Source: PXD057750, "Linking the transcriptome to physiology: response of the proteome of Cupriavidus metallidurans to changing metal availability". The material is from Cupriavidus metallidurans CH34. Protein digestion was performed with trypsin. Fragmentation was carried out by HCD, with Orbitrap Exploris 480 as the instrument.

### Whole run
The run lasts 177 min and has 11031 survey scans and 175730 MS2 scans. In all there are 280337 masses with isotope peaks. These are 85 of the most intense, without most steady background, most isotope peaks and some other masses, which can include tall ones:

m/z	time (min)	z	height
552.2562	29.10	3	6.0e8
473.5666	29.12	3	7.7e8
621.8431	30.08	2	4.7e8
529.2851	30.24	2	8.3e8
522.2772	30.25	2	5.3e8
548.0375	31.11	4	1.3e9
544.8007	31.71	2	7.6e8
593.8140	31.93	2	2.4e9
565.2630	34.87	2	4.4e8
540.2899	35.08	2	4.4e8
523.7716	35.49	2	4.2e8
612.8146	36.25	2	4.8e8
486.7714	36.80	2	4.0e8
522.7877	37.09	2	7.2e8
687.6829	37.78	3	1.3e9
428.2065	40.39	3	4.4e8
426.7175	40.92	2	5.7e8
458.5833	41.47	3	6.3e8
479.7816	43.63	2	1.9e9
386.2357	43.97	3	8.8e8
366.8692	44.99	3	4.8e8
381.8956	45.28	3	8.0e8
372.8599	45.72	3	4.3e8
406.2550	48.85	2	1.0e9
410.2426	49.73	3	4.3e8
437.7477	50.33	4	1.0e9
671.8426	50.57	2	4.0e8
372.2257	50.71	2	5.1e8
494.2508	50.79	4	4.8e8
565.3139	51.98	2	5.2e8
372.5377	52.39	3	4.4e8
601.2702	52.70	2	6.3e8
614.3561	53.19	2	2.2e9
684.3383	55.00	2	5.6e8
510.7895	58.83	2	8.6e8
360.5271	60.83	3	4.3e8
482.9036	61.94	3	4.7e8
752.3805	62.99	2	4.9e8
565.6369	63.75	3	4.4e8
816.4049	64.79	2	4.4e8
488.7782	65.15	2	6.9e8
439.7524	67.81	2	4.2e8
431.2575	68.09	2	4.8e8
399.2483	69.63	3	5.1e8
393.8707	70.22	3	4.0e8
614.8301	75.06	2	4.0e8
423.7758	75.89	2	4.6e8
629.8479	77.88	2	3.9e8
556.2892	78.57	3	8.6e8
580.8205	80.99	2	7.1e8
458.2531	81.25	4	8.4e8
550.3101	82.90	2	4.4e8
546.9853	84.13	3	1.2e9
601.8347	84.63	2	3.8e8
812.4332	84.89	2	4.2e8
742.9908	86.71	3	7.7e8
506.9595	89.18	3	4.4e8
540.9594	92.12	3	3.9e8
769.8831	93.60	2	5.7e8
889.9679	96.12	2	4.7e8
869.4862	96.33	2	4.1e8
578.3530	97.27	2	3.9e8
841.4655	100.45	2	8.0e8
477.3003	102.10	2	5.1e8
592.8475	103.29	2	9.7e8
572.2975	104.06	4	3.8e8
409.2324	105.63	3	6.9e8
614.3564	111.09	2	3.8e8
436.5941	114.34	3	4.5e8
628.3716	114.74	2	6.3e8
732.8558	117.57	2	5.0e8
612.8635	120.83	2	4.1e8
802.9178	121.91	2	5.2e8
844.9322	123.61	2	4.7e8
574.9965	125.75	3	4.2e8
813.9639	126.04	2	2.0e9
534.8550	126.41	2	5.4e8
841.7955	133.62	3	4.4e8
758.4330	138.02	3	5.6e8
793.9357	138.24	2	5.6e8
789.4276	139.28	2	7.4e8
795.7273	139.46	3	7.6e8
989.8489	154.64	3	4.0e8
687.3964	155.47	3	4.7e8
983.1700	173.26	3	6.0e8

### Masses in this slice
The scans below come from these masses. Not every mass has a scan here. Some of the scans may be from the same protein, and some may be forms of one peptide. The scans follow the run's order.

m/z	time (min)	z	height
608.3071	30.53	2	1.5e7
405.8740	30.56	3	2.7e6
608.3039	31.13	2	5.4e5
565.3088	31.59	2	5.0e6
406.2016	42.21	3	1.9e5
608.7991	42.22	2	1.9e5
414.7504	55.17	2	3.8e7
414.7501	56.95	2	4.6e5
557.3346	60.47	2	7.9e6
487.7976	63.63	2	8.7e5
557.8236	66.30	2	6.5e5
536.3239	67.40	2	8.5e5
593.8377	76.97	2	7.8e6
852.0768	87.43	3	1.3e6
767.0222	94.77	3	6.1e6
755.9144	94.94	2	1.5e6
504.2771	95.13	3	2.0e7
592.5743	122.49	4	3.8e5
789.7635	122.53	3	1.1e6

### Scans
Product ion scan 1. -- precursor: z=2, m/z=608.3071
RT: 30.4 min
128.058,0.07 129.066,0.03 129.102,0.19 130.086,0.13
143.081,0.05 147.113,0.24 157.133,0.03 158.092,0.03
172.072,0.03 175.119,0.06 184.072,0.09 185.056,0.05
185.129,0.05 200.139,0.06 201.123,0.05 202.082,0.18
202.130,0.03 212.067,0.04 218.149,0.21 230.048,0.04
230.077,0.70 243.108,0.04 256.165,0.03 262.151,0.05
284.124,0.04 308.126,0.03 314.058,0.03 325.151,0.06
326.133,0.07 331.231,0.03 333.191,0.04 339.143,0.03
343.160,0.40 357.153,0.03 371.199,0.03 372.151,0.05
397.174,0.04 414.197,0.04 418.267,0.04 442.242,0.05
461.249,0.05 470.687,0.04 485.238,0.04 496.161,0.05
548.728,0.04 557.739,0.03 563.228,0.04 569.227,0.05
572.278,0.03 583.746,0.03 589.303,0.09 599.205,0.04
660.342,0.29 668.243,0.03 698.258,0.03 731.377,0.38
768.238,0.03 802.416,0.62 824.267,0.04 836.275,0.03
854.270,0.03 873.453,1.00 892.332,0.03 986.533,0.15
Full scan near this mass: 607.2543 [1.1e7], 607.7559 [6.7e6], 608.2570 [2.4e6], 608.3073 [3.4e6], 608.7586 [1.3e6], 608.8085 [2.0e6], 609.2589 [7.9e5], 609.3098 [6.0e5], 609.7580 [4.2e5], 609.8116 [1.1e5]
Leading candidate: NDIAAAAQQASR 99%
Peak annotations:
128.058,0.07(unassigned) 129.066,0.03(unassigned) 129.102,0.19(unassigned) 130.086,0.13(unassigned)
143.081,0.05(internal AA) 147.113,0.24(unassigned) 157.133,0.03(internal IA-CO) 158.092,0.03(y1-NH3)
172.072,0.03(unassigned) 175.119,0.06(y1) 184.072,0.09(unassigned) 185.056,0.05(unassigned)
185.129,0.05(internal IA) 200.139,0.06(unassigned) 201.123,0.05(unassigned) 202.082,0.18(a2)
202.130,0.03(unassigned) 212.067,0.04(b2-H2O) 218.149,0.21(unassigned) 230.048,0.04(unassigned)
230.077,0.70(b2) 243.108,0.04(unassigned) 256.165,0.03(internal IAA) 262.151,0.05(y2)
284.124,0.04(unassigned) 308.126,0.03(unassigned) 314.058,0.03(unassigned) 325.151,0.06(b3-H2O)
326.133,0.07(b3-NH3) 331.231,0.03(unassigned) 333.191,0.04(y3) 339.143,0.03(unassigned)
343.160,0.40(b3) 357.153,0.03(unassigned) 371.199,0.03(unassigned) 372.151,0.05(unassigned)
397.174,0.04(b4-NH3) 414.197,0.04(b4) 418.267,0.04(unassigned) 442.242,0.05(unassigned)
461.249,0.05(y4) 470.687,0.04(unassigned) 485.238,0.04(b5) 496.161,0.05(unassigned)
548.728,0.04(unassigned) 557.739,0.03(unassigned) 563.228,0.04(unassigned) 569.227,0.05(unassigned)
572.278,0.03(y5-NH3) 583.746,0.03(unassigned) 589.303,0.09(y5) 599.205,0.04(unassigned)
660.342,0.29(y6) 668.243,0.03(unassigned) 698.258,0.03(unassigned) 731.377,0.38(y7)
768.238,0.03(unassigned) 802.416,0.62(y8) 824.267,0.04(unassigned) 836.275,0.03(unassigned)
854.270,0.03(unassigned) 873.453,1.00(y9) 892.332,0.03(unassigned) 986.533,0.15(y10)

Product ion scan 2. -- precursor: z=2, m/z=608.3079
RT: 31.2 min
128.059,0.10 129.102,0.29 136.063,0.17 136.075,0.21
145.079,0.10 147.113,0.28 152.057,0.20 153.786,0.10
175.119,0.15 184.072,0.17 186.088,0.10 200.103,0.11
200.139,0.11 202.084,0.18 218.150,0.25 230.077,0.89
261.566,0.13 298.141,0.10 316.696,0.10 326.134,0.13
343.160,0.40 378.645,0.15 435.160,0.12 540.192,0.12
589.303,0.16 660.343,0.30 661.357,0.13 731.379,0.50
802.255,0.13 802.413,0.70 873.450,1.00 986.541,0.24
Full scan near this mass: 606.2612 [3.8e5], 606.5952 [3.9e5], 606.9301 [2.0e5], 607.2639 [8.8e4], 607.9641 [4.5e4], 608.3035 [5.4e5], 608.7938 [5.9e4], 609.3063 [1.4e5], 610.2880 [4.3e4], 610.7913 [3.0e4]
Same precursor as scan 1. The peaks in common include that scan's b3, y1, y5, y6, y7, y8, y9 and y10.
Leading candidate: NDIAAAAQQASR 99%
Peak annotations:
128.059,0.10(unassigned) 129.102,0.29(unassigned) 136.063,0.17(unassigned) 136.075,0.21(unassigned)
145.079,0.10(unassigned) 147.113,0.28(unassigned) 152.057,0.20(unassigned) 153.786,0.10(unassigned)
175.119,0.15(y1) 184.072,0.17(unassigned) 186.088,0.10(unassigned) 200.103,0.11(internal AQ)
200.139,0.11(unassigned) 202.084,0.18(a2) 218.150,0.25(unassigned) 230.077,0.89(b2)
261.566,0.13(unassigned) 298.141,0.10(unassigned) 316.696,0.10(unassigned) 326.134,0.13(b3-NH3)
343.160,0.40(b3) 378.645,0.15(unassigned) 435.160,0.12(unassigned) 540.192,0.12(unassigned)
589.303,0.16(y5) 660.343,0.30(y6) 661.357,0.13(unassigned) 731.379,0.50(y7)
802.255,0.13(unassigned) 802.413,0.70(y8) 873.450,1.00(y9) 986.541,0.24(y10)

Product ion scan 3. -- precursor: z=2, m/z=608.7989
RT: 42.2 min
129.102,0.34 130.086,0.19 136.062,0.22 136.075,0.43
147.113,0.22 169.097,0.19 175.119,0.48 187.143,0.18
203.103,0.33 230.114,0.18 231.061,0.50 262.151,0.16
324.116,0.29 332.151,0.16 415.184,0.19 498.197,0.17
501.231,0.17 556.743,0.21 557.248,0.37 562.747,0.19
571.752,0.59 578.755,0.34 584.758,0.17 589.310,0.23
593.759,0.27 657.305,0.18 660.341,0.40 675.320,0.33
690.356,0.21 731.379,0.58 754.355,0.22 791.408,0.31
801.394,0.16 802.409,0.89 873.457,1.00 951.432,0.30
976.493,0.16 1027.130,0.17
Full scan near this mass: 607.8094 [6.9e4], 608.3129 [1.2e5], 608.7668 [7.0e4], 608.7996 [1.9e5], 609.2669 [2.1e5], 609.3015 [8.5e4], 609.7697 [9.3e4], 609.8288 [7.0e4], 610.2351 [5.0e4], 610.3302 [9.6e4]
Compared with scan 2, the neutral mass is about 0.98 Da heavier. Recurring here: scan 2's y1, y5, y6, y7, y8 and y9. Shifted by that mass: scan 2's b2 to 231.061.
Leading candidate: N[+0.9840]DIAAAAQQASR 98%
Peak annotations:
129.102,0.34(unassigned) 130.086,0.19(unassigned) 136.062,0.22(unassigned) 136.075,0.43(unassigned)
147.113,0.22(unassigned) 169.097,0.19(unassigned) 175.119,0.48(y1) 187.143,0.18(unassigned)
203.103,0.33(unassigned) 230.114,0.18(unassigned) 231.061,0.50(b2) 262.151,0.16(y2)
324.116,0.29(unassigned) 332.151,0.16(unassigned) 415.184,0.19(b4) 498.197,0.17(unassigned)
501.231,0.17(unassigned) 556.743,0.21(unassigned) 557.248,0.37(b6) 562.747,0.19(unassigned)
571.752,0.59(unassigned) 578.755,0.34(unassigned) 584.758,0.17(unassigned) 589.310,0.23(y5)
593.759,0.27(unassigned) 657.305,0.18(unassigned) 660.341,0.40(y6) 675.320,0.33(unassigned)
690.356,0.21(unassigned) 731.379,0.58(y7) 754.355,0.22(unassigned) 791.408,0.31(unassigned)
801.394,0.16(unassigned) 802.409,0.89(y8) 873.457,1.00(y9) 951.432,0.30(unassigned)
976.493,0.16(unassigned) 1027.130,0.17(unassigned)

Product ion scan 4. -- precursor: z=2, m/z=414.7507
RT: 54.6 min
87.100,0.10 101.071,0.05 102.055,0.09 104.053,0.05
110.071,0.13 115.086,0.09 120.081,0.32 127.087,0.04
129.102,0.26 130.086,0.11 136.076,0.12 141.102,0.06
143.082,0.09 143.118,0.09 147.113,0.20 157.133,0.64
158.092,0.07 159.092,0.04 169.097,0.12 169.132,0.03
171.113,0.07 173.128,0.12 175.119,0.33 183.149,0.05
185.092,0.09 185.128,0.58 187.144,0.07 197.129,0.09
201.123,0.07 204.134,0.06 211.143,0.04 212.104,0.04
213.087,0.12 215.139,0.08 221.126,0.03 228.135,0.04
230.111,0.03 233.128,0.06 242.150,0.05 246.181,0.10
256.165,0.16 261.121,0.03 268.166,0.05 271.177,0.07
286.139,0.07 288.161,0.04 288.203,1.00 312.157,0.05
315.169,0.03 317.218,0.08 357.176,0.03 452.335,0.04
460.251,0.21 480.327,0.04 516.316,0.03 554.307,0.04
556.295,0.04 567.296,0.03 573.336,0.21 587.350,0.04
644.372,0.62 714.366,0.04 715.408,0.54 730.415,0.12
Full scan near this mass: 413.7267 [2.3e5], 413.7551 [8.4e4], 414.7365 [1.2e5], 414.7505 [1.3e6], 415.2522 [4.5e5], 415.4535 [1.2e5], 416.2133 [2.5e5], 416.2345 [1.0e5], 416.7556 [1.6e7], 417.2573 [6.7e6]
Leading candidate: IAALGDLR 99%
Peak annotations:
87.100,0.10(unassigned) 101.071,0.05(unassigned) 102.055,0.09(unassigned) 104.053,0.05(unassigned)
110.071,0.13(unassigned) 115.086,0.09(internal AA-CO) 120.081,0.32(unassigned) 127.087,0.04(unassigned)
129.102,0.26(unassigned) 130.086,0.11(unassigned) 136.076,0.12(unassigned) 141.102,0.06(unassigned)
143.082,0.09(internal AA) 143.118,0.09(internal LG-CO) 147.113,0.20(unassigned) 157.133,0.64(a2)
158.092,0.07(y1-NH3) 159.092,0.04(unassigned) 169.097,0.12(unassigned) 169.132,0.03(unassigned)
171.113,0.07(internal LG) 173.128,0.12(unassigned) 175.119,0.33(y1) 183.149,0.05(unassigned)
185.092,0.09(unassigned) 185.128,0.58(b2) 187.144,0.07(unassigned) 197.129,0.09(unassigned)
201.123,0.07(unassigned) 204.134,0.06(unassigned) 211.143,0.04(unassigned) 212.104,0.04(unassigned)
213.087,0.12(unassigned) 215.139,0.08(unassigned) 221.126,0.03(unassigned) 228.135,0.04(unassigned)
230.111,0.03(unassigned) 233.128,0.06(unassigned) 242.150,0.05(internal ALG) 246.181,0.10(unassigned)
256.165,0.16(b3) 261.121,0.03(unassigned) 268.166,0.05(unassigned) 271.177,0.07(y2-NH3)
286.139,0.07(internal LGD) 288.161,0.04(unassigned) 288.203,1.00(y2) 312.157,0.05(unassigned)
315.169,0.03(unassigned) 317.218,0.08(unassigned) 357.176,0.03(internal ALGD) 452.335,0.04(unassigned)
460.251,0.21(y4) 480.327,0.04(unassigned) 516.316,0.03(unassigned) 554.307,0.04(unassigned)
556.295,0.04(unassigned) 567.296,0.03(unassigned) 573.336,0.21(y5) 587.350,0.04(unassigned)
644.372,0.62(y6) 714.366,0.04(unassigned) 715.408,0.54(y7) 730.415,0.12(unassigned)

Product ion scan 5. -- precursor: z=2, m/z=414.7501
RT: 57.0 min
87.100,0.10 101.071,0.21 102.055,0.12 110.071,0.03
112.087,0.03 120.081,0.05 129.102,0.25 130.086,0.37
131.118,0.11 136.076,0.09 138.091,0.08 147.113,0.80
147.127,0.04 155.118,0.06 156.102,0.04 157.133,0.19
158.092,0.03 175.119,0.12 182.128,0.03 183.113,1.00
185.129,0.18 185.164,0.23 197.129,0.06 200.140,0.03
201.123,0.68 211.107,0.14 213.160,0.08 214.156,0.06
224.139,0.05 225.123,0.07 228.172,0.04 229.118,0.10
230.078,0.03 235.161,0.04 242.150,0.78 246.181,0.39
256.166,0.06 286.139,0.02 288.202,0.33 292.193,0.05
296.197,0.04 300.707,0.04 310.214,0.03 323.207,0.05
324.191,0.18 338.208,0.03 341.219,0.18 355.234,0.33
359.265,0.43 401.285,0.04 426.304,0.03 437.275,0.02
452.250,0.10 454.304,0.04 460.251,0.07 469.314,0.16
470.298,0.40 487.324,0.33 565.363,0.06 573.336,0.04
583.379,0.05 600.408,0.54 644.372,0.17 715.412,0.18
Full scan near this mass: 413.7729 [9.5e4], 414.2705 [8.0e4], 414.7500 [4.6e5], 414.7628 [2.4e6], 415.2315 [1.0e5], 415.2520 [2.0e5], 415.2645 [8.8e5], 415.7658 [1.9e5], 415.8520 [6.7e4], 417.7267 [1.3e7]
Same precursor as scan 4, but 2 min later. Recurring here: scan 4's b2, b3, y1, y2, y4, y5, y6 and y7.
Leading candidate: IAALGDLR 90%
Peak annotations:
87.100,0.10(unassigned) 101.071,0.21(unassigned) 102.055,0.12(unassigned) 110.071,0.03(unassigned)
112.087,0.03(imm(R-NH3)) 120.081,0.05(unassigned) 129.102,0.25(unassigned) 130.086,0.37(unassigned)
131.118,0.11(unassigned) 136.076,0.09(unassigned) 138.091,0.08(unassigned) 147.113,0.80(unassigned)
147.127,0.04(unassigned) 155.118,0.06(unassigned) 156.102,0.04(unassigned) 157.133,0.19(a2)
158.092,0.03(y1-NH3) 175.119,0.12(y1) 182.128,0.03(unassigned) 183.113,1.00(unassigned)
185.129,0.18(b2) 185.164,0.23(unassigned) 197.129,0.06(unassigned) 200.140,0.03(unassigned)
201.123,0.68(unassigned) 211.107,0.14(unassigned) 213.160,0.08(unassigned) 214.156,0.06(unassigned)
224.139,0.05(unassigned) 225.123,0.07(unassigned) 228.172,0.04(a3) 229.118,0.10(unassigned)
230.078,0.03(unassigned) 235.161,0.04(unassigned) 242.150,0.78(unassigned) 246.181,0.39(unassigned)
256.166,0.06(b3) 286.139,0.02(unassigned) 288.202,0.33(y2) 292.193,0.05(unassigned)
296.197,0.04(unassigned) 300.707,0.04(unassigned) 310.214,0.03(unassigned) 323.207,0.05(unassigned)
324.191,0.18(unassigned) 338.208,0.03(unassigned) 341.219,0.18(unassigned) 355.234,0.33(unassigned)
359.265,0.43(unassigned) 401.285,0.04(unassigned) 426.304,0.03(unassigned) 437.275,0.02(unassigned)
452.250,0.10(unassigned) 454.304,0.04(unassigned) 460.251,0.07(y4) 469.314,0.16(unassigned)
470.298,0.40(unassigned) 487.324,0.33(unassigned) 565.363,0.06(unassigned) 573.336,0.04(y5)
583.379,0.05(unassigned) 600.408,0.54(unassigned) 644.372,0.17(y6) 715.412,0.18(y7)

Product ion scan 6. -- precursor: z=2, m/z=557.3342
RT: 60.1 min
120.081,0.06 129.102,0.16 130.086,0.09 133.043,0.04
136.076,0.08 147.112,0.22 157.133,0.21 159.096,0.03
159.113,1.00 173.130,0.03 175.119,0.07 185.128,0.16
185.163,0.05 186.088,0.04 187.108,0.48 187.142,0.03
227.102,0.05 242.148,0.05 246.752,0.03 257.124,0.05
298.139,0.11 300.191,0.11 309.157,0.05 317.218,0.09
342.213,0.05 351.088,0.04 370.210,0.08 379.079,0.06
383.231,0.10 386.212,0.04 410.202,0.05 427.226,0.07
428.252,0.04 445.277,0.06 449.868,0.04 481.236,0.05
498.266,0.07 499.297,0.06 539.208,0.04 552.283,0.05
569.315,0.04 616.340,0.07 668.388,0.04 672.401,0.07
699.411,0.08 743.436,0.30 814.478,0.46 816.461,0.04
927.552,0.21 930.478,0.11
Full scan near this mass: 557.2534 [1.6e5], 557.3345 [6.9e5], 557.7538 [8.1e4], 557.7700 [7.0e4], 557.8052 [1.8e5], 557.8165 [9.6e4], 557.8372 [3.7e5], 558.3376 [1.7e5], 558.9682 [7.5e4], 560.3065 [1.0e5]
Leading candidate: SVIAANLQAVK 99%
Peak annotations:
120.081,0.06(unassigned) 129.102,0.16(y1-H2O) 130.086,0.09(y1-NH3) 133.043,0.04(unassigned)
136.076,0.08(unassigned) 147.112,0.22(y1) 157.133,0.21(internal IA-CO) 159.096,0.03(unassigned)
159.113,1.00(a2) 173.130,0.03(unassigned) 175.119,0.07(unassigned) 185.128,0.16(internal IA)
185.163,0.05(unassigned) 186.088,0.04(internal AN) 187.108,0.48(b2) 187.142,0.03(unassigned)
227.102,0.05(unassigned) 242.148,0.05(internal LQ) 246.752,0.03(unassigned) 257.124,0.05(internal AAN)
298.139,0.11(unassigned) 300.191,0.11(b3) 309.157,0.05(unassigned) 317.218,0.09(y3)
342.213,0.05(unassigned) 351.088,0.04(unassigned) 370.210,0.08(internal IAAN) 379.079,0.06(unassigned)
383.231,0.10(unassigned) 386.212,0.04(unassigned) 410.202,0.05(unassigned) 427.226,0.07(internal ANLQ)
428.252,0.04(y4-NH3) 445.277,0.06(y4) 449.868,0.04(unassigned) 481.236,0.05(unassigned)
498.266,0.07(unassigned) 499.297,0.06(unassigned) 539.208,0.04(unassigned) 552.283,0.05(unassigned)
569.315,0.04(unassigned) 616.340,0.07(unassigned) 668.388,0.04(unassigned) 672.401,0.07(y6)
699.411,0.08(unassigned) 743.436,0.30(y7) 814.478,0.46(y8) 816.461,0.04(unassigned)
927.552,0.21(y9) 930.478,0.11(unassigned)

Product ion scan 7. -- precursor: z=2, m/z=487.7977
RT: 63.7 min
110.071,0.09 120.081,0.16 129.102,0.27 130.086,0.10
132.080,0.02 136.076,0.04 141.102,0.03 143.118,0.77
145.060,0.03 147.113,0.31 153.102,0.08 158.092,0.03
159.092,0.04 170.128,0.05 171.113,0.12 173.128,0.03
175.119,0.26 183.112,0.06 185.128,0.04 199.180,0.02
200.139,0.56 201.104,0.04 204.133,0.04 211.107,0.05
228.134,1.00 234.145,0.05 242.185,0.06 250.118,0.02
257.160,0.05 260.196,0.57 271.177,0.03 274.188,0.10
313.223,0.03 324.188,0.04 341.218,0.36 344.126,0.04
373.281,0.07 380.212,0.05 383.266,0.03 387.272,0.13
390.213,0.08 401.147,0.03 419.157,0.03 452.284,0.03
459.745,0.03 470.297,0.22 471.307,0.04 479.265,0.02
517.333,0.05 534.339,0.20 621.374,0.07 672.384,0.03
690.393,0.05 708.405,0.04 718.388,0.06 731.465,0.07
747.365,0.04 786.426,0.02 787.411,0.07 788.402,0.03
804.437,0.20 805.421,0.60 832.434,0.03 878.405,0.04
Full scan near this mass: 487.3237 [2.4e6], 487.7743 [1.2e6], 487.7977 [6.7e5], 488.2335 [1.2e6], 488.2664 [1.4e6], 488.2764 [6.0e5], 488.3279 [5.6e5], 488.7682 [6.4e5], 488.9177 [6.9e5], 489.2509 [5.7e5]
Leading candidate: SGVTLLAVSK 65% / another sequence or form 35%
Peak annotations:
110.071,0.09(unassigned) 120.081,0.16(unassigned) 129.102,0.27(y1-H2O) 130.086,0.10(y1-NH3)
132.080,0.02(unassigned) 136.076,0.04(unassigned) 141.102,0.03(unassigned) 143.118,0.77(unassigned)
145.060,0.03(b2) 147.113,0.31(y1) 153.102,0.08(unassigned) 158.092,0.03(unassigned)
159.092,0.04(unassigned) 170.128,0.05(unassigned) 171.113,0.12(unassigned) 173.128,0.03(unassigned)
175.119,0.26(unassigned) 183.112,0.06(unassigned) 185.128,0.04(unassigned) 199.180,0.02(unassigned)
200.139,0.56(unassigned) 201.104,0.04(unassigned) 204.133,0.04(unassigned) 211.107,0.05(unassigned)
228.134,1.00(unassigned) 234.145,0.05(y2) 242.185,0.06(unassigned) 250.118,0.02(unassigned)
257.160,0.05(unassigned) 260.196,0.57(unassigned) 271.177,0.03(unassigned) 274.188,0.10(unassigned)
313.223,0.03(unassigned) 324.188,0.04(unassigned) 341.218,0.36(unassigned) 344.126,0.04(unassigned)
373.281,0.07(unassigned) 380.212,0.05(unassigned) 383.266,0.03(unassigned) 387.272,0.13(unassigned)
390.213,0.08(unassigned) 401.147,0.03(unassigned) 419.157,0.03(unassigned) 452.284,0.03(unassigned)
459.745,0.03(unassigned) 470.297,0.22(unassigned) 471.307,0.04(unassigned) 479.265,0.02(unassigned)
517.333,0.05(y5) 534.339,0.20(unassigned) 621.374,0.07(unassigned) 672.384,0.03(unassigned)
690.393,0.05(unassigned) 708.405,0.04(unassigned) 718.388,0.06(unassigned) 731.465,0.07(y7)
747.365,0.04(unassigned) 786.426,0.02(unassigned) 787.411,0.07(unassigned) 788.402,0.03(unassigned)
804.437,0.20(unassigned) 805.421,0.60(unassigned) 832.434,0.03(unassigned) 878.405,0.04(unassigned)

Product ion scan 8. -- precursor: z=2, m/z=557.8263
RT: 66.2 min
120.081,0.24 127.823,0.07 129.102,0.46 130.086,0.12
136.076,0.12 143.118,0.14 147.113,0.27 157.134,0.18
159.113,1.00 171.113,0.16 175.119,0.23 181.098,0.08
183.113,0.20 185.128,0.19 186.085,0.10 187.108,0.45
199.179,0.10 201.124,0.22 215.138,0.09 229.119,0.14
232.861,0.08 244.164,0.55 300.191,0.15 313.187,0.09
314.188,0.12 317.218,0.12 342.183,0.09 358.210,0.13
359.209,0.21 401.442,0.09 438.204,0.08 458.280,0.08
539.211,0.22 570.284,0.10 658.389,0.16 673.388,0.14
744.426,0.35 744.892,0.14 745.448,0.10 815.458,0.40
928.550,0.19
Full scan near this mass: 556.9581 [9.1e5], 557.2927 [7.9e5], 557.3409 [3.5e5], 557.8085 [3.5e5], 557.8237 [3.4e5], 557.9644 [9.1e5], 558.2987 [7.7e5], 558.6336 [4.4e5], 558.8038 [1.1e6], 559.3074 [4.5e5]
Relative to scan 6, this peptide measures about 0.98 Da heavier. Recurring here: that scan's b2, b3, y1 and y3. Shifted by that mass: scan 6's y6 to 673.388, y7 to 744.426, y8 to 815.458, y9 to 928.550.
Leading candidate: SVIAAN[+0.9840]LQAVK 80% / SVIAANLQ[+0.9840]AVK 20%
Peak annotations, assuming the first:
120.081,0.24(unassigned) 127.823,0.07(unassigned) 129.102,0.46(y1-H2O) 130.086,0.12(y1-NH3)
136.076,0.12(unassigned) 143.118,0.14(unassigned) 147.113,0.27(y1) 157.134,0.18(unassigned)
159.113,1.00(a2) 171.113,0.16(unassigned) 175.119,0.23(unassigned) 181.098,0.08(unassigned)
183.113,0.20(unassigned) 185.128,0.19(unassigned) 186.085,0.10(unassigned) 187.108,0.45(b2)
199.179,0.10(unassigned) 201.124,0.22(unassigned) 215.138,0.09(unassigned) 229.119,0.14(unassigned)
232.861,0.08(unassigned) 244.164,0.55(unassigned) 300.191,0.15(b3) 313.187,0.09(internal LQA)
314.188,0.12(unassigned) 317.218,0.12(y3) 342.183,0.09(unassigned) 358.210,0.13(unassigned)
359.209,0.21(unassigned) 401.442,0.09(unassigned) 438.204,0.08(unassigned) 458.280,0.08(unassigned)
539.211,0.22(unassigned) 570.284,0.10(unassigned) 658.389,0.16(unassigned) 673.388,0.14(y6)
744.426,0.35(y7) 744.892,0.14(unassigned) 745.448,0.10(unassigned) 815.458,0.40(y8)
928.550,0.19(y9)

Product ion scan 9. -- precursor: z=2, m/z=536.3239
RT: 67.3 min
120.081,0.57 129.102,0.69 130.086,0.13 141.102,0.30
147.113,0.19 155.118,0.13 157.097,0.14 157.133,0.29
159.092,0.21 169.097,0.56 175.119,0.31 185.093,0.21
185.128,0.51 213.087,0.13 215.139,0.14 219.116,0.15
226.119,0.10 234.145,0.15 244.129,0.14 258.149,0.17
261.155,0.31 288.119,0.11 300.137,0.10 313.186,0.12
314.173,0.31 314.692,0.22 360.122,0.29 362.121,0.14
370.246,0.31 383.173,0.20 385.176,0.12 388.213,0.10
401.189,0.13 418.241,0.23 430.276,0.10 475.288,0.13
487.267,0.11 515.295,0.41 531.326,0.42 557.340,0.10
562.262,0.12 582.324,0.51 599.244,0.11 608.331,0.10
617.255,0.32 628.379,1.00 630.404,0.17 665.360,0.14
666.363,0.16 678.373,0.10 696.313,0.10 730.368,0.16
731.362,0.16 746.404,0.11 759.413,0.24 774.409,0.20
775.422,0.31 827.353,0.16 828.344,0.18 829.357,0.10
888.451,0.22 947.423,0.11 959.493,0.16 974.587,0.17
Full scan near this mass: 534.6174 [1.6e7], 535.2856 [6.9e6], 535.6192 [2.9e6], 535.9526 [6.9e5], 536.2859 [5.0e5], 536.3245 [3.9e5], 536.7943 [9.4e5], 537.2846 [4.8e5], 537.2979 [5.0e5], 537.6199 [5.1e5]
Leading candidate: PSGVTLLAVSK 50% / another sequence or form 50%
Peak annotations:
120.081,0.57(unassigned) 129.102,0.69(y1-H2O) 130.086,0.13(y1-NH3) 141.102,0.30(unassigned)
147.113,0.19(y1) 155.118,0.13(unassigned) 157.097,0.14(a2) 157.133,0.29(unassigned)
159.092,0.21(unassigned) 169.097,0.56(unassigned) 175.119,0.31(unassigned) 185.093,0.21(b2)
185.128,0.51(unassigned) 213.087,0.13(unassigned) 215.139,0.14(unassigned) 219.116,0.15(unassigned)
226.119,0.10(unassigned) 234.145,0.15(y2) 244.129,0.14(unassigned) 258.149,0.17(unassigned)
261.155,0.31(unassigned) 288.119,0.11(unassigned) 300.137,0.10(unassigned) 313.186,0.12(unassigned)
314.173,0.31(unassigned) 314.692,0.22(unassigned) 360.122,0.29(unassigned) 362.121,0.14(unassigned)
370.246,0.31(unassigned) 383.173,0.20(unassigned) 385.176,0.12(unassigned) 388.213,0.10(unassigned)
401.189,0.13(unassigned) 418.241,0.23(unassigned) 430.276,0.10(unassigned) 475.288,0.13(unassigned)
487.267,0.11(unassigned) 515.295,0.41(unassigned) 531.326,0.42(unassigned) 557.340,0.10(unassigned)
562.262,0.12(unassigned) 582.324,0.51(unassigned) 599.244,0.11(unassigned) 608.331,0.10(unassigned)
617.255,0.32(unassigned) 628.379,1.00(unassigned) 630.404,0.17(unassigned) 665.360,0.14(unassigned)
666.363,0.16(unassigned) 678.373,0.10(unassigned) 696.313,0.10(unassigned) 730.368,0.16(unassigned)
731.362,0.16(unassigned) 746.404,0.11(unassigned) 759.413,0.24(unassigned) 774.409,0.20(unassigned)
775.422,0.31(unassigned) 827.353,0.16(unassigned) 828.344,0.18(unassigned) 829.357,0.10(unassigned)
888.451,0.22(unassigned) 947.423,0.11(unassigned) 959.493,0.16(unassigned) 974.587,0.17(y10)

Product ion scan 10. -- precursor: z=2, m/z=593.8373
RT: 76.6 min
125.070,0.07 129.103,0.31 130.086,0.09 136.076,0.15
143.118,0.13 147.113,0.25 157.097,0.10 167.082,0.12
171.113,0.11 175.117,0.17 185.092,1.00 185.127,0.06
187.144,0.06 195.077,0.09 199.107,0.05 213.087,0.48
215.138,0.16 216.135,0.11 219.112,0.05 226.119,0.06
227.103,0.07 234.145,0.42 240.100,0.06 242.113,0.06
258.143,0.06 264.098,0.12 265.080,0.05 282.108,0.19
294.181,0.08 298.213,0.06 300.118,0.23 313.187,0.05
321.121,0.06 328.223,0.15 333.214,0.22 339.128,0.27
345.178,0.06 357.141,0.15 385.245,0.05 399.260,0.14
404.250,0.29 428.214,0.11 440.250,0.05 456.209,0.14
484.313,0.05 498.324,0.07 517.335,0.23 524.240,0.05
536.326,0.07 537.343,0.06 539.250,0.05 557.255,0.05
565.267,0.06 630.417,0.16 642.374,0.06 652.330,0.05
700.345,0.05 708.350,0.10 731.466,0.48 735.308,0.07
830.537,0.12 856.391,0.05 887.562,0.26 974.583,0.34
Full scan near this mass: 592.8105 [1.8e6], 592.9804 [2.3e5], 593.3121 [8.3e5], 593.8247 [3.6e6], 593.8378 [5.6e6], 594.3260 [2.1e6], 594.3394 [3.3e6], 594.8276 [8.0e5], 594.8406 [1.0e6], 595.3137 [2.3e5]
Leading candidate: DPSGVTLLAVSK 99%
Peak annotations:
125.070,0.07(unassigned) 129.103,0.31(y1-H2O) 130.086,0.09(y1-NH3) 136.076,0.15(unassigned)
143.118,0.13(internal AV-CO) 147.113,0.25(y1) 157.097,0.10(internal GV) 167.082,0.12(unassigned)
171.113,0.11(internal AV) 175.117,0.17(unassigned) 185.092,1.00(a2) 185.127,0.06(internal LA)
187.144,0.06(internal TL-CO) 195.077,0.09(b2-H2O) 199.107,0.05(unassigned) 213.087,0.48(b2)
215.138,0.16(internal TL) 216.135,0.11(y2-H2O) 219.112,0.05(unassigned) 226.119,0.06(unassigned)
227.103,0.07(unassigned) 234.145,0.42(y2) 240.100,0.06(unassigned) 242.113,0.06(internal PSG)
258.143,0.06(internal GVT) 264.098,0.12(unassigned) 265.080,0.05(unassigned) 282.108,0.19(b3-H2O)
294.181,0.08(unassigned) 298.213,0.06(internal LLA) 300.118,0.23(b3) 313.187,0.05(unassigned)
321.121,0.06(unassigned) 328.223,0.15(internal TLL) 333.214,0.22(y3) 339.128,0.27(b4-H2O)
345.178,0.06(internal SGVT) 357.141,0.15(b4) 385.245,0.05(unassigned) 399.260,0.14(internal TLLA)
404.250,0.29(y4) 428.214,0.11(a5) 440.250,0.05(unassigned) 456.209,0.14(b5)
484.313,0.05(unassigned) 498.324,0.07(unassigned) 517.335,0.23(y5) 524.240,0.05(unassigned)
536.326,0.07(y11++) 537.343,0.06(unassigned) 539.250,0.05(b6-H2O) 557.255,0.05(b6)
565.267,0.06(unassigned) 630.417,0.16(y6) 642.374,0.06(unassigned) 652.330,0.05(b7-H2O)
700.345,0.05(unassigned) 708.350,0.10(unassigned) 731.466,0.48(y7) 735.308,0.07(unassigned)
830.537,0.12(y8) 856.391,0.05(unassigned) 887.562,0.26(y9) 974.583,0.34(y10)

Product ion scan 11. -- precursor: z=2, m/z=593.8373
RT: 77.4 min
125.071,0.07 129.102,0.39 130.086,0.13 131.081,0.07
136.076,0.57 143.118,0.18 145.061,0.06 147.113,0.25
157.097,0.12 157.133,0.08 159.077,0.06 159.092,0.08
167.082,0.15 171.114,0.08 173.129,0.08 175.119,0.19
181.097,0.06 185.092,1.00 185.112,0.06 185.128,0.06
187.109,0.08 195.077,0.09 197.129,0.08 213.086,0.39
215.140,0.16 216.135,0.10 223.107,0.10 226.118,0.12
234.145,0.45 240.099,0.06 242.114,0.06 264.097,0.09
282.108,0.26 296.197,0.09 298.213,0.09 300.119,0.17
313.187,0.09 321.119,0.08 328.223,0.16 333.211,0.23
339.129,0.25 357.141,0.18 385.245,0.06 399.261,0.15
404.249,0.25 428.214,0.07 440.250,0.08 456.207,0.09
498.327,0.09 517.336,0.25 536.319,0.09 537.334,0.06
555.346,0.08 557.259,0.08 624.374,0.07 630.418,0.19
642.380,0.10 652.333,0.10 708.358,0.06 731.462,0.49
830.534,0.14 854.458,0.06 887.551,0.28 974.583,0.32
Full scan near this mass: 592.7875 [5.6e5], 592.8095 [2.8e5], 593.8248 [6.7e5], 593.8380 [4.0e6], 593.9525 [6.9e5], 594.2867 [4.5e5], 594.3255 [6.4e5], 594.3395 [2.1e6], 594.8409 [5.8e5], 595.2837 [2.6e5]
Same precursor as scan 10. Recurring here: that scan's y4, y5, y6, y7, y8, y9, y10 and y11++.
Leading candidate: DPSGVTLLAVSK 99%
Peak annotations:
125.071,0.07(unassigned) 129.102,0.39(y1-H2O) 130.086,0.13(y1-NH3) 131.081,0.07(unassigned)
136.076,0.57(unassigned) 143.118,0.18(internal AV-CO) 145.061,0.06(internal SG) 147.113,0.25(y1)
157.097,0.12(internal GV) 157.133,0.08(internal LA-CO) 159.077,0.06(unassigned) 159.092,0.08(unassigned)
167.082,0.15(unassigned) 171.114,0.08(internal AV) 173.129,0.08(unassigned) 175.119,0.19(unassigned)
181.097,0.06(unassigned) 185.092,1.00(a2) 185.112,0.06(unassigned) 185.128,0.06(internal LA)
187.109,0.08(internal VS) 195.077,0.09(b2-H2O) 197.129,0.08(internal TL-H2O) 213.086,0.39(b2)
215.140,0.16(internal TL) 216.135,0.10(y2-H2O) 223.107,0.10(unassigned) 226.118,0.12(unassigned)
234.145,0.45(y2) 240.099,0.06(unassigned) 242.114,0.06(internal PSG) 264.097,0.09(unassigned)
282.108,0.26(b3-H2O) 296.197,0.09(unassigned) 298.213,0.09(internal LLA) 300.119,0.17(b3)
313.187,0.09(unassigned) 321.119,0.08(unassigned) 328.223,0.16(internal TLL) 333.211,0.23(y3)
339.129,0.25(b4-H2O) 357.141,0.18(b4) 385.245,0.06(unassigned) 399.261,0.15(internal TLLA)
404.249,0.25(y4) 428.214,0.07(a5) 440.250,0.08(unassigned) 456.207,0.09(b5)
498.327,0.09(unassigned) 517.336,0.25(y5) 536.319,0.09(y11++) 537.334,0.06(unassigned)
555.346,0.08(unassigned) 557.259,0.08(b6) 624.374,0.07(unassigned) 630.418,0.19(y6)
642.380,0.10(unassigned) 652.333,0.10(b7-H2O) 708.358,0.06(unassigned) 731.462,0.49(y7)
830.534,0.14(y8) 854.458,0.06(b9) 887.551,0.28(y9) 974.583,0.32(y10)

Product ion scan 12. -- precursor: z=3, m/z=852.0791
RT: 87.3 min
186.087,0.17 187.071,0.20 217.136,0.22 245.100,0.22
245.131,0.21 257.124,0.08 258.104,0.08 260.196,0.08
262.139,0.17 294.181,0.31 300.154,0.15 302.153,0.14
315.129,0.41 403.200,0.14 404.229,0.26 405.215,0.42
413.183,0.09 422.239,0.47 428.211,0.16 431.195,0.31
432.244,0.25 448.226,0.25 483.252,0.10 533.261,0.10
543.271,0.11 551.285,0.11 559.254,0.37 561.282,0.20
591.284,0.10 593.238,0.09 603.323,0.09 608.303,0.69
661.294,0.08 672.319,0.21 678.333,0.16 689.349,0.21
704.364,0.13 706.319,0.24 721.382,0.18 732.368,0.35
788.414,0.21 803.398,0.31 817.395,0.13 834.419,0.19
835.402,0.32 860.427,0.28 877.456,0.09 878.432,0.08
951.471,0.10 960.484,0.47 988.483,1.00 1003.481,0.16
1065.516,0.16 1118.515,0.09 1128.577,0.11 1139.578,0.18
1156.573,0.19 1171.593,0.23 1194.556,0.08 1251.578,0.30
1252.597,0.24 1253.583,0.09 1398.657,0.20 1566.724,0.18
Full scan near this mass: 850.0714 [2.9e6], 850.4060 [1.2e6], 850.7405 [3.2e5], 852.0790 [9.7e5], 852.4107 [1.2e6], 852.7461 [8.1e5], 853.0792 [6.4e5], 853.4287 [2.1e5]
Leading candidate: VREAFEAGQPAFGENYVQEGLDK 99%
Peak annotations:
186.087,0.17(unassigned) 187.071,0.20(unassigned) 217.136,0.22(unassigned) 245.100,0.22(unassigned)
245.131,0.21(unassigned) 257.124,0.08(internal AGQ) 258.104,0.08(unassigned) 260.196,0.08(unassigned)
262.139,0.17(y2) 294.181,0.31(unassigned) 300.154,0.15(internal EGL) 302.153,0.14(unassigned)
315.129,0.41(internal QEG) 403.200,0.14(unassigned) 404.229,0.26(unassigned) 405.215,0.42(unassigned)
413.183,0.09(unassigned) 422.239,0.47(unassigned) 428.211,0.16(internal QEGL) 431.195,0.31(unassigned)
432.244,0.25(y4) 448.226,0.25(unassigned) 483.252,0.10(unassigned) 533.261,0.10(y9++)
543.271,0.11(b10++) 551.285,0.11(unassigned) 559.254,0.37(unassigned) 561.282,0.20(y5)
591.284,0.10(unassigned) 593.238,0.09(unassigned) 603.323,0.09(b5) 608.303,0.69(unassigned)
661.294,0.08(unassigned) 672.319,0.21(y6-NH3) 678.333,0.16(unassigned) 689.349,0.21(y6)
704.364,0.13(unassigned) 706.319,0.24(unassigned) 721.382,0.18(unassigned) 732.368,0.35(b6)
788.414,0.21(y7) 803.398,0.31(b7) 817.395,0.13(unassigned) 834.419,0.19(unassigned)
835.402,0.32(unassigned) 860.427,0.28(b8) 877.456,0.09(unassigned) 878.432,0.08(unassigned)
951.471,0.10(y8) 960.484,0.47(a9) 988.483,1.00(b9) 1003.481,0.16(unassigned)
1065.516,0.16(y9) 1118.515,0.09(unassigned) 1128.577,0.11(a11) 1139.578,0.18(unassigned)
1156.573,0.19(b11) 1171.593,0.23(unassigned) 1194.556,0.08(y10) 1251.578,0.30(y11)
1252.597,0.24(unassigned) 1253.583,0.09(unassigned) 1398.657,0.20(y12) 1566.724,0.18(y14)

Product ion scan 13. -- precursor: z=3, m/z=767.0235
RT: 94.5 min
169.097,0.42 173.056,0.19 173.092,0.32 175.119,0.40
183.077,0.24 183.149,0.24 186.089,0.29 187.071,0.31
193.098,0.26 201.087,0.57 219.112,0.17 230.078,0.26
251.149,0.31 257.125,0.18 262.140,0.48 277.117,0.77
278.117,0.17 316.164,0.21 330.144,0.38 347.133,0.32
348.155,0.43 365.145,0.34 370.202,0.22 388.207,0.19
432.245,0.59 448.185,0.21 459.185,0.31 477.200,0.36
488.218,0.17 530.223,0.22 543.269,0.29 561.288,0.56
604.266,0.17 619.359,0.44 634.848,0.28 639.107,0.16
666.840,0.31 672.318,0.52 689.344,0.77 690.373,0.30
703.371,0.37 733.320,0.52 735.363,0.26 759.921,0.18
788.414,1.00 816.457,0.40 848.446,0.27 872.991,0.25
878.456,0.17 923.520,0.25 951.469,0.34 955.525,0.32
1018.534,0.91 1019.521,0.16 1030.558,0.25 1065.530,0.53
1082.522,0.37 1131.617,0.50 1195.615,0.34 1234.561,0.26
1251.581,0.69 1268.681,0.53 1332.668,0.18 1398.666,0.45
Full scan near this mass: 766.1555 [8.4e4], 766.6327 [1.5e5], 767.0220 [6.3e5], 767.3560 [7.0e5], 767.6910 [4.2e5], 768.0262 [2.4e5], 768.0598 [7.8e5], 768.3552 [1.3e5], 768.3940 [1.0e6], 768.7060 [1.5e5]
Compared with scan 12, this peptide measures about 255.17 Da lighter. Recurring here: scan 12's y4, y5, y6, y7, y8, y9, y11 and y12. Moved by the same mass: scan 12's b5 to 348.155 (b3 here), b6 to 477.200 (b4 here), b9 to 733.320 (b7 here).
Leading candidate: EAFEAGQPAFGENYVQEGLDK 99%
Peak annotations:
169.097,0.42(internal PA) 173.056,0.19(unassigned) 173.092,0.32(a2) 175.119,0.40(unassigned)
183.077,0.24(b2-H2O) 183.149,0.24(unassigned) 186.089,0.29(internal GQ) 187.071,0.31(internal GE)
193.098,0.26(unassigned) 201.087,0.57(b2) 219.112,0.17(internal AF) 230.078,0.26(unassigned)
251.149,0.31(unassigned) 257.125,0.18(internal AGQ) 262.140,0.48(y2) 277.117,0.77(internal FE)
278.117,0.17(unassigned) 316.164,0.21(internal PAF) 330.144,0.38(b3-H2O) 347.133,0.32(unassigned)
348.155,0.43(b3) 365.145,0.34(unassigned) 370.202,0.22(unassigned) 388.207,0.19(unassigned)
432.245,0.59(y4) 448.185,0.21(internal FGEN) 459.185,0.31(b4-H2O) 477.200,0.36(b4)
488.218,0.17(unassigned) 530.223,0.22(b5-H2O) 543.269,0.29(y5-H2O) 561.288,0.56(y5)
604.266,0.17(unassigned) 619.359,0.44(unassigned) 634.848,0.28(unassigned) 639.107,0.16(unassigned)
666.840,0.31(unassigned) 672.318,0.52(y6-NH3) 689.344,0.77(y6) 690.373,0.30(unassigned)
703.371,0.37(unassigned) 733.320,0.52(b7) 735.363,0.26(y13++) 759.921,0.18(unassigned)
788.414,1.00(y7) 816.457,0.40(unassigned) 848.446,0.27(unassigned) 872.991,0.25(unassigned)
878.456,0.17(unassigned) 923.520,0.25(unassigned) 951.469,0.34(y8) 955.525,0.32(unassigned)
1018.534,0.91(unassigned) 1019.521,0.16(unassigned) 1030.558,0.25(unassigned) 1065.530,0.53(y9)
1082.522,0.37(unassigned) 1131.617,0.50(unassigned) 1195.615,0.34(unassigned) 1234.561,0.26(b12)
1251.581,0.69(y11) 1268.681,0.53(unassigned) 1332.668,0.18(unassigned) 1398.666,0.45(y12)

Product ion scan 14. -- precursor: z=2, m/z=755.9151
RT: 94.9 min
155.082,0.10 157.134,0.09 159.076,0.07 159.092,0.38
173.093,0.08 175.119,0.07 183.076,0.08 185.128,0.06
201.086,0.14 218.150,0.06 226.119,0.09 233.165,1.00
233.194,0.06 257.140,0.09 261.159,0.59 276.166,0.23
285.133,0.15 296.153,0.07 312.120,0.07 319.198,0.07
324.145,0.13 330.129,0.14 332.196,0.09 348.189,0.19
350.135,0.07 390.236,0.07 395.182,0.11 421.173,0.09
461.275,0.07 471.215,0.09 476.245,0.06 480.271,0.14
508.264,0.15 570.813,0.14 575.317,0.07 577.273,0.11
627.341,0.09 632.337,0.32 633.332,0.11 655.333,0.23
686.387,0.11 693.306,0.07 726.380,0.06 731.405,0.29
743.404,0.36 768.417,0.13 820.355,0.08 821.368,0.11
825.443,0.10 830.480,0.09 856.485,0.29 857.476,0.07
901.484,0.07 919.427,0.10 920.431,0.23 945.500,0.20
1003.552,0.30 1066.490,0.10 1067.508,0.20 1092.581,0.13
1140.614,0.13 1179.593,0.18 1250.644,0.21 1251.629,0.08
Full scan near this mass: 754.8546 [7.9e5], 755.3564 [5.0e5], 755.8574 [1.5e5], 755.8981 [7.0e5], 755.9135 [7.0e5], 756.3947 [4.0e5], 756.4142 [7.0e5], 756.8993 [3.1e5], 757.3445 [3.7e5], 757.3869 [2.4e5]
Leading candidate: IAWHFIGPLQSNK 99%
Peak annotations:
155.082,0.10(unassigned) 157.134,0.09(a2) 159.076,0.07(unassigned) 159.092,0.38(imm(W))
173.093,0.08(unassigned) 175.119,0.07(unassigned) 183.076,0.08(unassigned) 185.128,0.06(b2)
201.086,0.14(unassigned) 218.150,0.06(unassigned) 226.119,0.09(unassigned) 233.165,1.00(unassigned)
233.194,0.06(unassigned) 257.140,0.09(unassigned) 261.159,0.59(y2) 276.166,0.23(unassigned)
285.133,0.15(unassigned) 296.153,0.07(unassigned) 312.120,0.07(unassigned) 319.198,0.07(unassigned)
324.145,0.13(unassigned) 330.129,0.14(unassigned) 332.196,0.09(unassigned) 348.189,0.19(y3)
350.135,0.07(unassigned) 390.236,0.07(unassigned) 395.182,0.11(internal AWH) 421.173,0.09(unassigned)
461.275,0.07(unassigned) 471.215,0.09(internal WHF) 476.245,0.06(y4) 480.271,0.14(a4)
508.264,0.15(b4) 570.813,0.14(y10++) 575.317,0.07(unassigned) 577.273,0.11(unassigned)
627.341,0.09(a5) 632.337,0.32(unassigned) 633.332,0.11(unassigned) 655.333,0.23(b5)
686.387,0.11(y6) 693.306,0.07(unassigned) 726.380,0.06(y7-NH3) 731.405,0.29(unassigned)
743.404,0.36(y7) 768.417,0.13(b6) 820.355,0.08(unassigned) 821.368,0.11(unassigned)
825.443,0.10(b7) 830.480,0.09(unassigned) 856.485,0.29(y8) 857.476,0.07(unassigned)
901.484,0.07(unassigned) 919.427,0.10(unassigned) 920.431,0.23(unassigned) 945.500,0.20(unassigned)
1003.552,0.30(y9) 1066.490,0.10(unassigned) 1067.508,0.20(unassigned) 1092.581,0.13(unassigned)
1140.614,0.13(y10) 1179.593,0.18(unassigned) 1250.644,0.21(unassigned) 1251.629,0.08(unassigned)
Probably mixed in: EAELFVQDWDTR (2+), giving 175.119 is y1, 201.086 is b2, 276.166 is y2, 330.129 is b3, 577.273 is y4, 820.355 is y6, 919.427 is y7, 1066.490 is y8

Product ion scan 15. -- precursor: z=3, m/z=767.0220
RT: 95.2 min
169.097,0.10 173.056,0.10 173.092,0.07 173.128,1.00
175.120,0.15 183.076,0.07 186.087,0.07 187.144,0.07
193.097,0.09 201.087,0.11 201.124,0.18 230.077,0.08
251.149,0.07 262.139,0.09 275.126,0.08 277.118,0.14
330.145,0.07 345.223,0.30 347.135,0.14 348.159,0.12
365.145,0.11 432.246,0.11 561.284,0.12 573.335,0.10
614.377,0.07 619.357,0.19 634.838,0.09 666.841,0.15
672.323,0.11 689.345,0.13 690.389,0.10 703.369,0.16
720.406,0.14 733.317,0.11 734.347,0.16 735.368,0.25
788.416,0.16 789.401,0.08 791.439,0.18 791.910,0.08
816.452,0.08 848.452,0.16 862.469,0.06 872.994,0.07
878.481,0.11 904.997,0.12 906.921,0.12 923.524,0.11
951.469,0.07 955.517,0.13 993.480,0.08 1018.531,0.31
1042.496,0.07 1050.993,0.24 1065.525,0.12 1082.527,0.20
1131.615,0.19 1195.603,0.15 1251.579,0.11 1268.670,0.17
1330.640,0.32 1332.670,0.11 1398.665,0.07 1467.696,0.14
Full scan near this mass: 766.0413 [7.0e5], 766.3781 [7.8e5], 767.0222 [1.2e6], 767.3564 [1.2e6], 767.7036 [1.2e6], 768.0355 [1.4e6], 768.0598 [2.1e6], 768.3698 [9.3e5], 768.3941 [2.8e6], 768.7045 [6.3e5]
Same precursor as scan 13. Shared peaks include scan 13's y4, y5, y6, y7, y8, y9, y11 and y12.
Leading candidate: EAFEAGQPAFGENYVQEGLDK 99%
Peak annotations:
169.097,0.10(unassigned) 173.056,0.10(unassigned) 173.092,0.07(a2) 173.128,1.00(unassigned)
175.120,0.15(unassigned) 183.076,0.07(b2-H2O) 186.087,0.07(unassigned) 187.144,0.07(unassigned)
193.097,0.09(unassigned) 201.087,0.11(b2) 201.124,0.18(unassigned) 230.077,0.08(unassigned)
251.149,0.07(unassigned) 262.139,0.09(y2) 275.126,0.08(unassigned) 277.118,0.14(unassigned)
330.145,0.07(b3-H2O) 345.223,0.30(unassigned) 347.135,0.14(unassigned) 348.159,0.12(b3)
365.145,0.11(unassigned) 432.246,0.11(y4) 561.284,0.12(y5) 573.335,0.10(unassigned)
614.377,0.07(unassigned) 619.357,0.19(unassigned) 634.838,0.09(unassigned) 666.841,0.15(unassigned)
672.323,0.11(y6-NH3) 689.345,0.13(y6) 690.389,0.10(unassigned) 703.369,0.16(unassigned)
720.406,0.14(unassigned) 733.317,0.11(b7) 734.347,0.16(unassigned) 735.368,0.25(unassigned)
788.416,0.16(y7) 789.401,0.08(unassigned) 791.439,0.18(unassigned) 791.910,0.08(unassigned)
816.452,0.08(unassigned) 848.452,0.16(unassigned) 862.469,0.06(unassigned) 872.994,0.07(unassigned)
878.481,0.11(unassigned) 904.997,0.12(unassigned) 906.921,0.12(unassigned) 923.524,0.11(unassigned)
951.469,0.07(y8) 955.517,0.13(unassigned) 993.480,0.08(unassigned) 1018.531,0.31(unassigned)
1042.496,0.07(unassigned) 1050.993,0.24(unassigned) 1065.525,0.12(y9) 1082.527,0.20(unassigned)
1131.615,0.19(unassigned) 1195.603,0.15(unassigned) 1251.579,0.11(y11) 1268.670,0.17(unassigned)
1330.640,0.32(unassigned) 1332.670,0.11(unassigned) 1398.665,0.07(y12) 1467.696,0.14(unassigned)

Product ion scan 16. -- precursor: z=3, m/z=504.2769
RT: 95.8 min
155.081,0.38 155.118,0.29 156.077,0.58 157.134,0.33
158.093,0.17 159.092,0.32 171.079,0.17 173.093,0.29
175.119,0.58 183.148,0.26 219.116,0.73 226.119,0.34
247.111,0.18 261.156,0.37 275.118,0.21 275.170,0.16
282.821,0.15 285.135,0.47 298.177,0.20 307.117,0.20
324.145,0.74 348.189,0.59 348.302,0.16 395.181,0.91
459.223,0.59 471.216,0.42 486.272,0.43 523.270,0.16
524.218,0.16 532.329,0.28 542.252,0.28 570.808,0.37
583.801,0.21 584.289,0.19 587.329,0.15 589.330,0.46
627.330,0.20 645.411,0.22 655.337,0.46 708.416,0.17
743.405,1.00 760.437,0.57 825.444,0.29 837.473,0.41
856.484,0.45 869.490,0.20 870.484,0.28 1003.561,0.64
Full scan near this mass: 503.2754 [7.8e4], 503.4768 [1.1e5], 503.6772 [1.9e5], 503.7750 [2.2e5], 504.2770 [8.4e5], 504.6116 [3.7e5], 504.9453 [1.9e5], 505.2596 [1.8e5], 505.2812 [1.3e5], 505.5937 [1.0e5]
Same neutral mass as scan 14, at another charge. Shared peaks include that scan's b5, b7, y2, y3, y7, y8, y9 and y10++.
Leading candidate: IAWHFIGPLQSNK 99%
Peak annotations:
155.081,0.38(unassigned) 155.118,0.29(unassigned) 156.077,0.58(unassigned) 157.134,0.33(a2)
158.093,0.17(unassigned) 159.092,0.32(imm(W)) 171.079,0.17(unassigned) 173.093,0.29(unassigned)
175.119,0.58(unassigned) 183.148,0.26(unassigned) 219.116,0.73(unassigned) 226.119,0.34(unassigned)
247.111,0.18(unassigned) 261.156,0.37(y2) 275.118,0.21(unassigned) 275.170,0.16(unassigned)
282.821,0.15(unassigned) 285.135,0.47(unassigned) 298.177,0.20(unassigned) 307.117,0.20(unassigned)
324.145,0.74(unassigned) 348.189,0.59(y3) 348.302,0.16(unassigned) 395.181,0.91(internal AWH)
459.223,0.59(y4-NH3) 471.216,0.42(internal WHF) 486.272,0.43(unassigned) 523.270,0.16(unassigned)
524.218,0.16(unassigned) 532.329,0.28(unassigned) 542.252,0.28(internal AWHF) 570.808,0.37(y10++)
583.801,0.21(unassigned) 584.289,0.19(unassigned) 587.329,0.15(unassigned) 589.330,0.46(y5)
627.330,0.20(unassigned) 645.411,0.22(unassigned) 655.337,0.46(b5) 708.416,0.17(unassigned)
743.405,1.00(y7) 760.437,0.57(unassigned) 825.444,0.29(b7) 837.473,0.41(unassigned)
856.484,0.45(y8) 869.490,0.20(unassigned) 870.484,0.28(unassigned) 1003.561,0.64(y9)

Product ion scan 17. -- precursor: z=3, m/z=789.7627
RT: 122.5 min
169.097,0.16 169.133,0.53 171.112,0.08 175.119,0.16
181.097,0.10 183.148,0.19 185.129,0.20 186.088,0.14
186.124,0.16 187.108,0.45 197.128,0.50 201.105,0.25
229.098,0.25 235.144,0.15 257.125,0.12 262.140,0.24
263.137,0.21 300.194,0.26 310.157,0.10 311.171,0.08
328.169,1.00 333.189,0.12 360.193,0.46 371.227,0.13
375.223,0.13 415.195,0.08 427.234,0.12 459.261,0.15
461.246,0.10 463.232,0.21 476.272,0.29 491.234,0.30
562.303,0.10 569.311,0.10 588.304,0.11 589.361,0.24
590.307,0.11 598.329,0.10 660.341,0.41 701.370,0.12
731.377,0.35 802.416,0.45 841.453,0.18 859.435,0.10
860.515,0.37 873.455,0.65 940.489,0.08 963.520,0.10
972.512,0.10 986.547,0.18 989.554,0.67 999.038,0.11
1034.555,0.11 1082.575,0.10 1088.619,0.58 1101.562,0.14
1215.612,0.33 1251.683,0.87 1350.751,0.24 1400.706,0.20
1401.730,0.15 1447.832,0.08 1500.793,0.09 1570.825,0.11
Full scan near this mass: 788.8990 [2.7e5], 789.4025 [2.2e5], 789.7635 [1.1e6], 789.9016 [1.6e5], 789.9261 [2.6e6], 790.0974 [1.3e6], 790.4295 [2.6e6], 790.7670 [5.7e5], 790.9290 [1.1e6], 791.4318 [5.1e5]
Against scan 2, the neutral mass is about 1151.67 Da heavier. The peaks in common include that scan's y1, y6, y7, y8, y9 and y10.
Leading candidate: SVIAANLQAVK[+57.0215]NDIAAAAQQASR 90%
Peak annotations:
169.097,0.16(b2-H2O) 169.133,0.53(unassigned) 171.112,0.08(unassigned) 175.119,0.16(y1)
181.097,0.10(unassigned) 183.148,0.19(unassigned) 185.129,0.20(unassigned) 186.088,0.14(unassigned)
186.124,0.16(unassigned) 187.108,0.45(b2) 197.128,0.50(unassigned) 201.105,0.25(unassigned)
229.098,0.25(unassigned) 235.144,0.15(unassigned) 257.125,0.12(internal AAN) 262.140,0.24(unassigned)
263.137,0.21(unassigned) 300.194,0.26(b3) 310.157,0.10(unassigned) 311.171,0.08(unassigned)
328.169,1.00(unassigned) 333.189,0.12(y3) 360.193,0.46(unassigned) 371.227,0.13(b4)
375.223,0.13(unassigned) 415.195,0.08(internal K[+57.0215]ND) 427.234,0.12(unassigned) 459.261,0.15(unassigned)
461.246,0.10(y4) 463.232,0.21(unassigned) 476.272,0.29(unassigned) 491.234,0.30(unassigned)
562.303,0.10(unassigned) 569.311,0.10(unassigned) 588.304,0.11(unassigned) 589.361,0.24(unassigned)
590.307,0.11(unassigned) 598.329,0.10(unassigned) 660.341,0.41(y6) 701.370,0.12(unassigned)
731.377,0.35(y7) 802.416,0.45(y8) 841.453,0.18(unassigned) 859.435,0.10(unassigned)
860.515,0.37(unassigned) 873.455,0.65(y9) 940.489,0.08(unassigned) 963.520,0.10(y18++)
972.512,0.10(unassigned) 986.547,0.18(y10) 989.554,0.67(unassigned) 999.038,0.11(y19++)
1034.555,0.11(y20++) 1082.575,0.10(y21-NH3++) 1088.619,0.58(unassigned) 1101.562,0.14(y11)
1215.612,0.33(y12) 1251.683,0.87(unassigned) 1350.751,0.24(unassigned) 1400.706,0.20(y13)
1401.730,0.15(unassigned) 1447.832,0.08(unassigned) 1500.793,0.09(unassigned) 1570.825,0.11(y15)

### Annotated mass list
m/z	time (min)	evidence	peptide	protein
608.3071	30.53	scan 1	NDIAAAAQQASR	yggS
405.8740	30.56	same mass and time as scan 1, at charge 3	NDIAAAAQQASR	yggS
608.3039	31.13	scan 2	NDIAAAAQQASR	yggS
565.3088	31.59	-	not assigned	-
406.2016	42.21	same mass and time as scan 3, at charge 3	N[+0.9840]DIAAAAQQASR	yggS
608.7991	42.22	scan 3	N[+0.9840]DIAAAAQQASR	yggS
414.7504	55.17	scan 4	IAALGDLR	yggS
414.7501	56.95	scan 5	IAALGDLR	yggS
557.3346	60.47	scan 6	SVIAANLQAVK	yggS
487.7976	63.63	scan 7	SGVTLLAVSK (uncertain)	yggS, if the peptide is right
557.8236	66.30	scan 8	SVIAAN[+0.9840]LQAVK (site uncertain)	yggS
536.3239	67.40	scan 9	PSGVTLLAVSK (only a guess)	yggS, if the peptide is right
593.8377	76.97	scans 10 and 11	DPSGVTLLAVSK	yggS
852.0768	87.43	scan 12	VREAFEAGQPAFGENYVQEGLDK	yggS
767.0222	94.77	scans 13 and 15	EAFEAGQPAFGENYVQEGLDK	yggS
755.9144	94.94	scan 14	IAWHFIGPLQSNK	yggS
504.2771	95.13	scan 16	IAWHFIGPLQSNK	yggS
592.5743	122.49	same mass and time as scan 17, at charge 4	SVIAANLQAVK[+57.0215]NDIAAAAQQASR	yggS
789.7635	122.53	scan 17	SVIAANLQAVK[+57.0215]NDIAAAAQQASR	yggS

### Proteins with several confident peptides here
- Scans 1, 2, 3, 4, 5, 6, 8, 10, 11, 12, 13, 14, 15, 16 and 17: 8 peptides of Pyridoxal phosphate homeostasis protein (yggS, Q1LJ66). These scans cover residues 2-36, 43-73 and 76-88 of its 229 residues. Scans 7 and 9 may belong here too.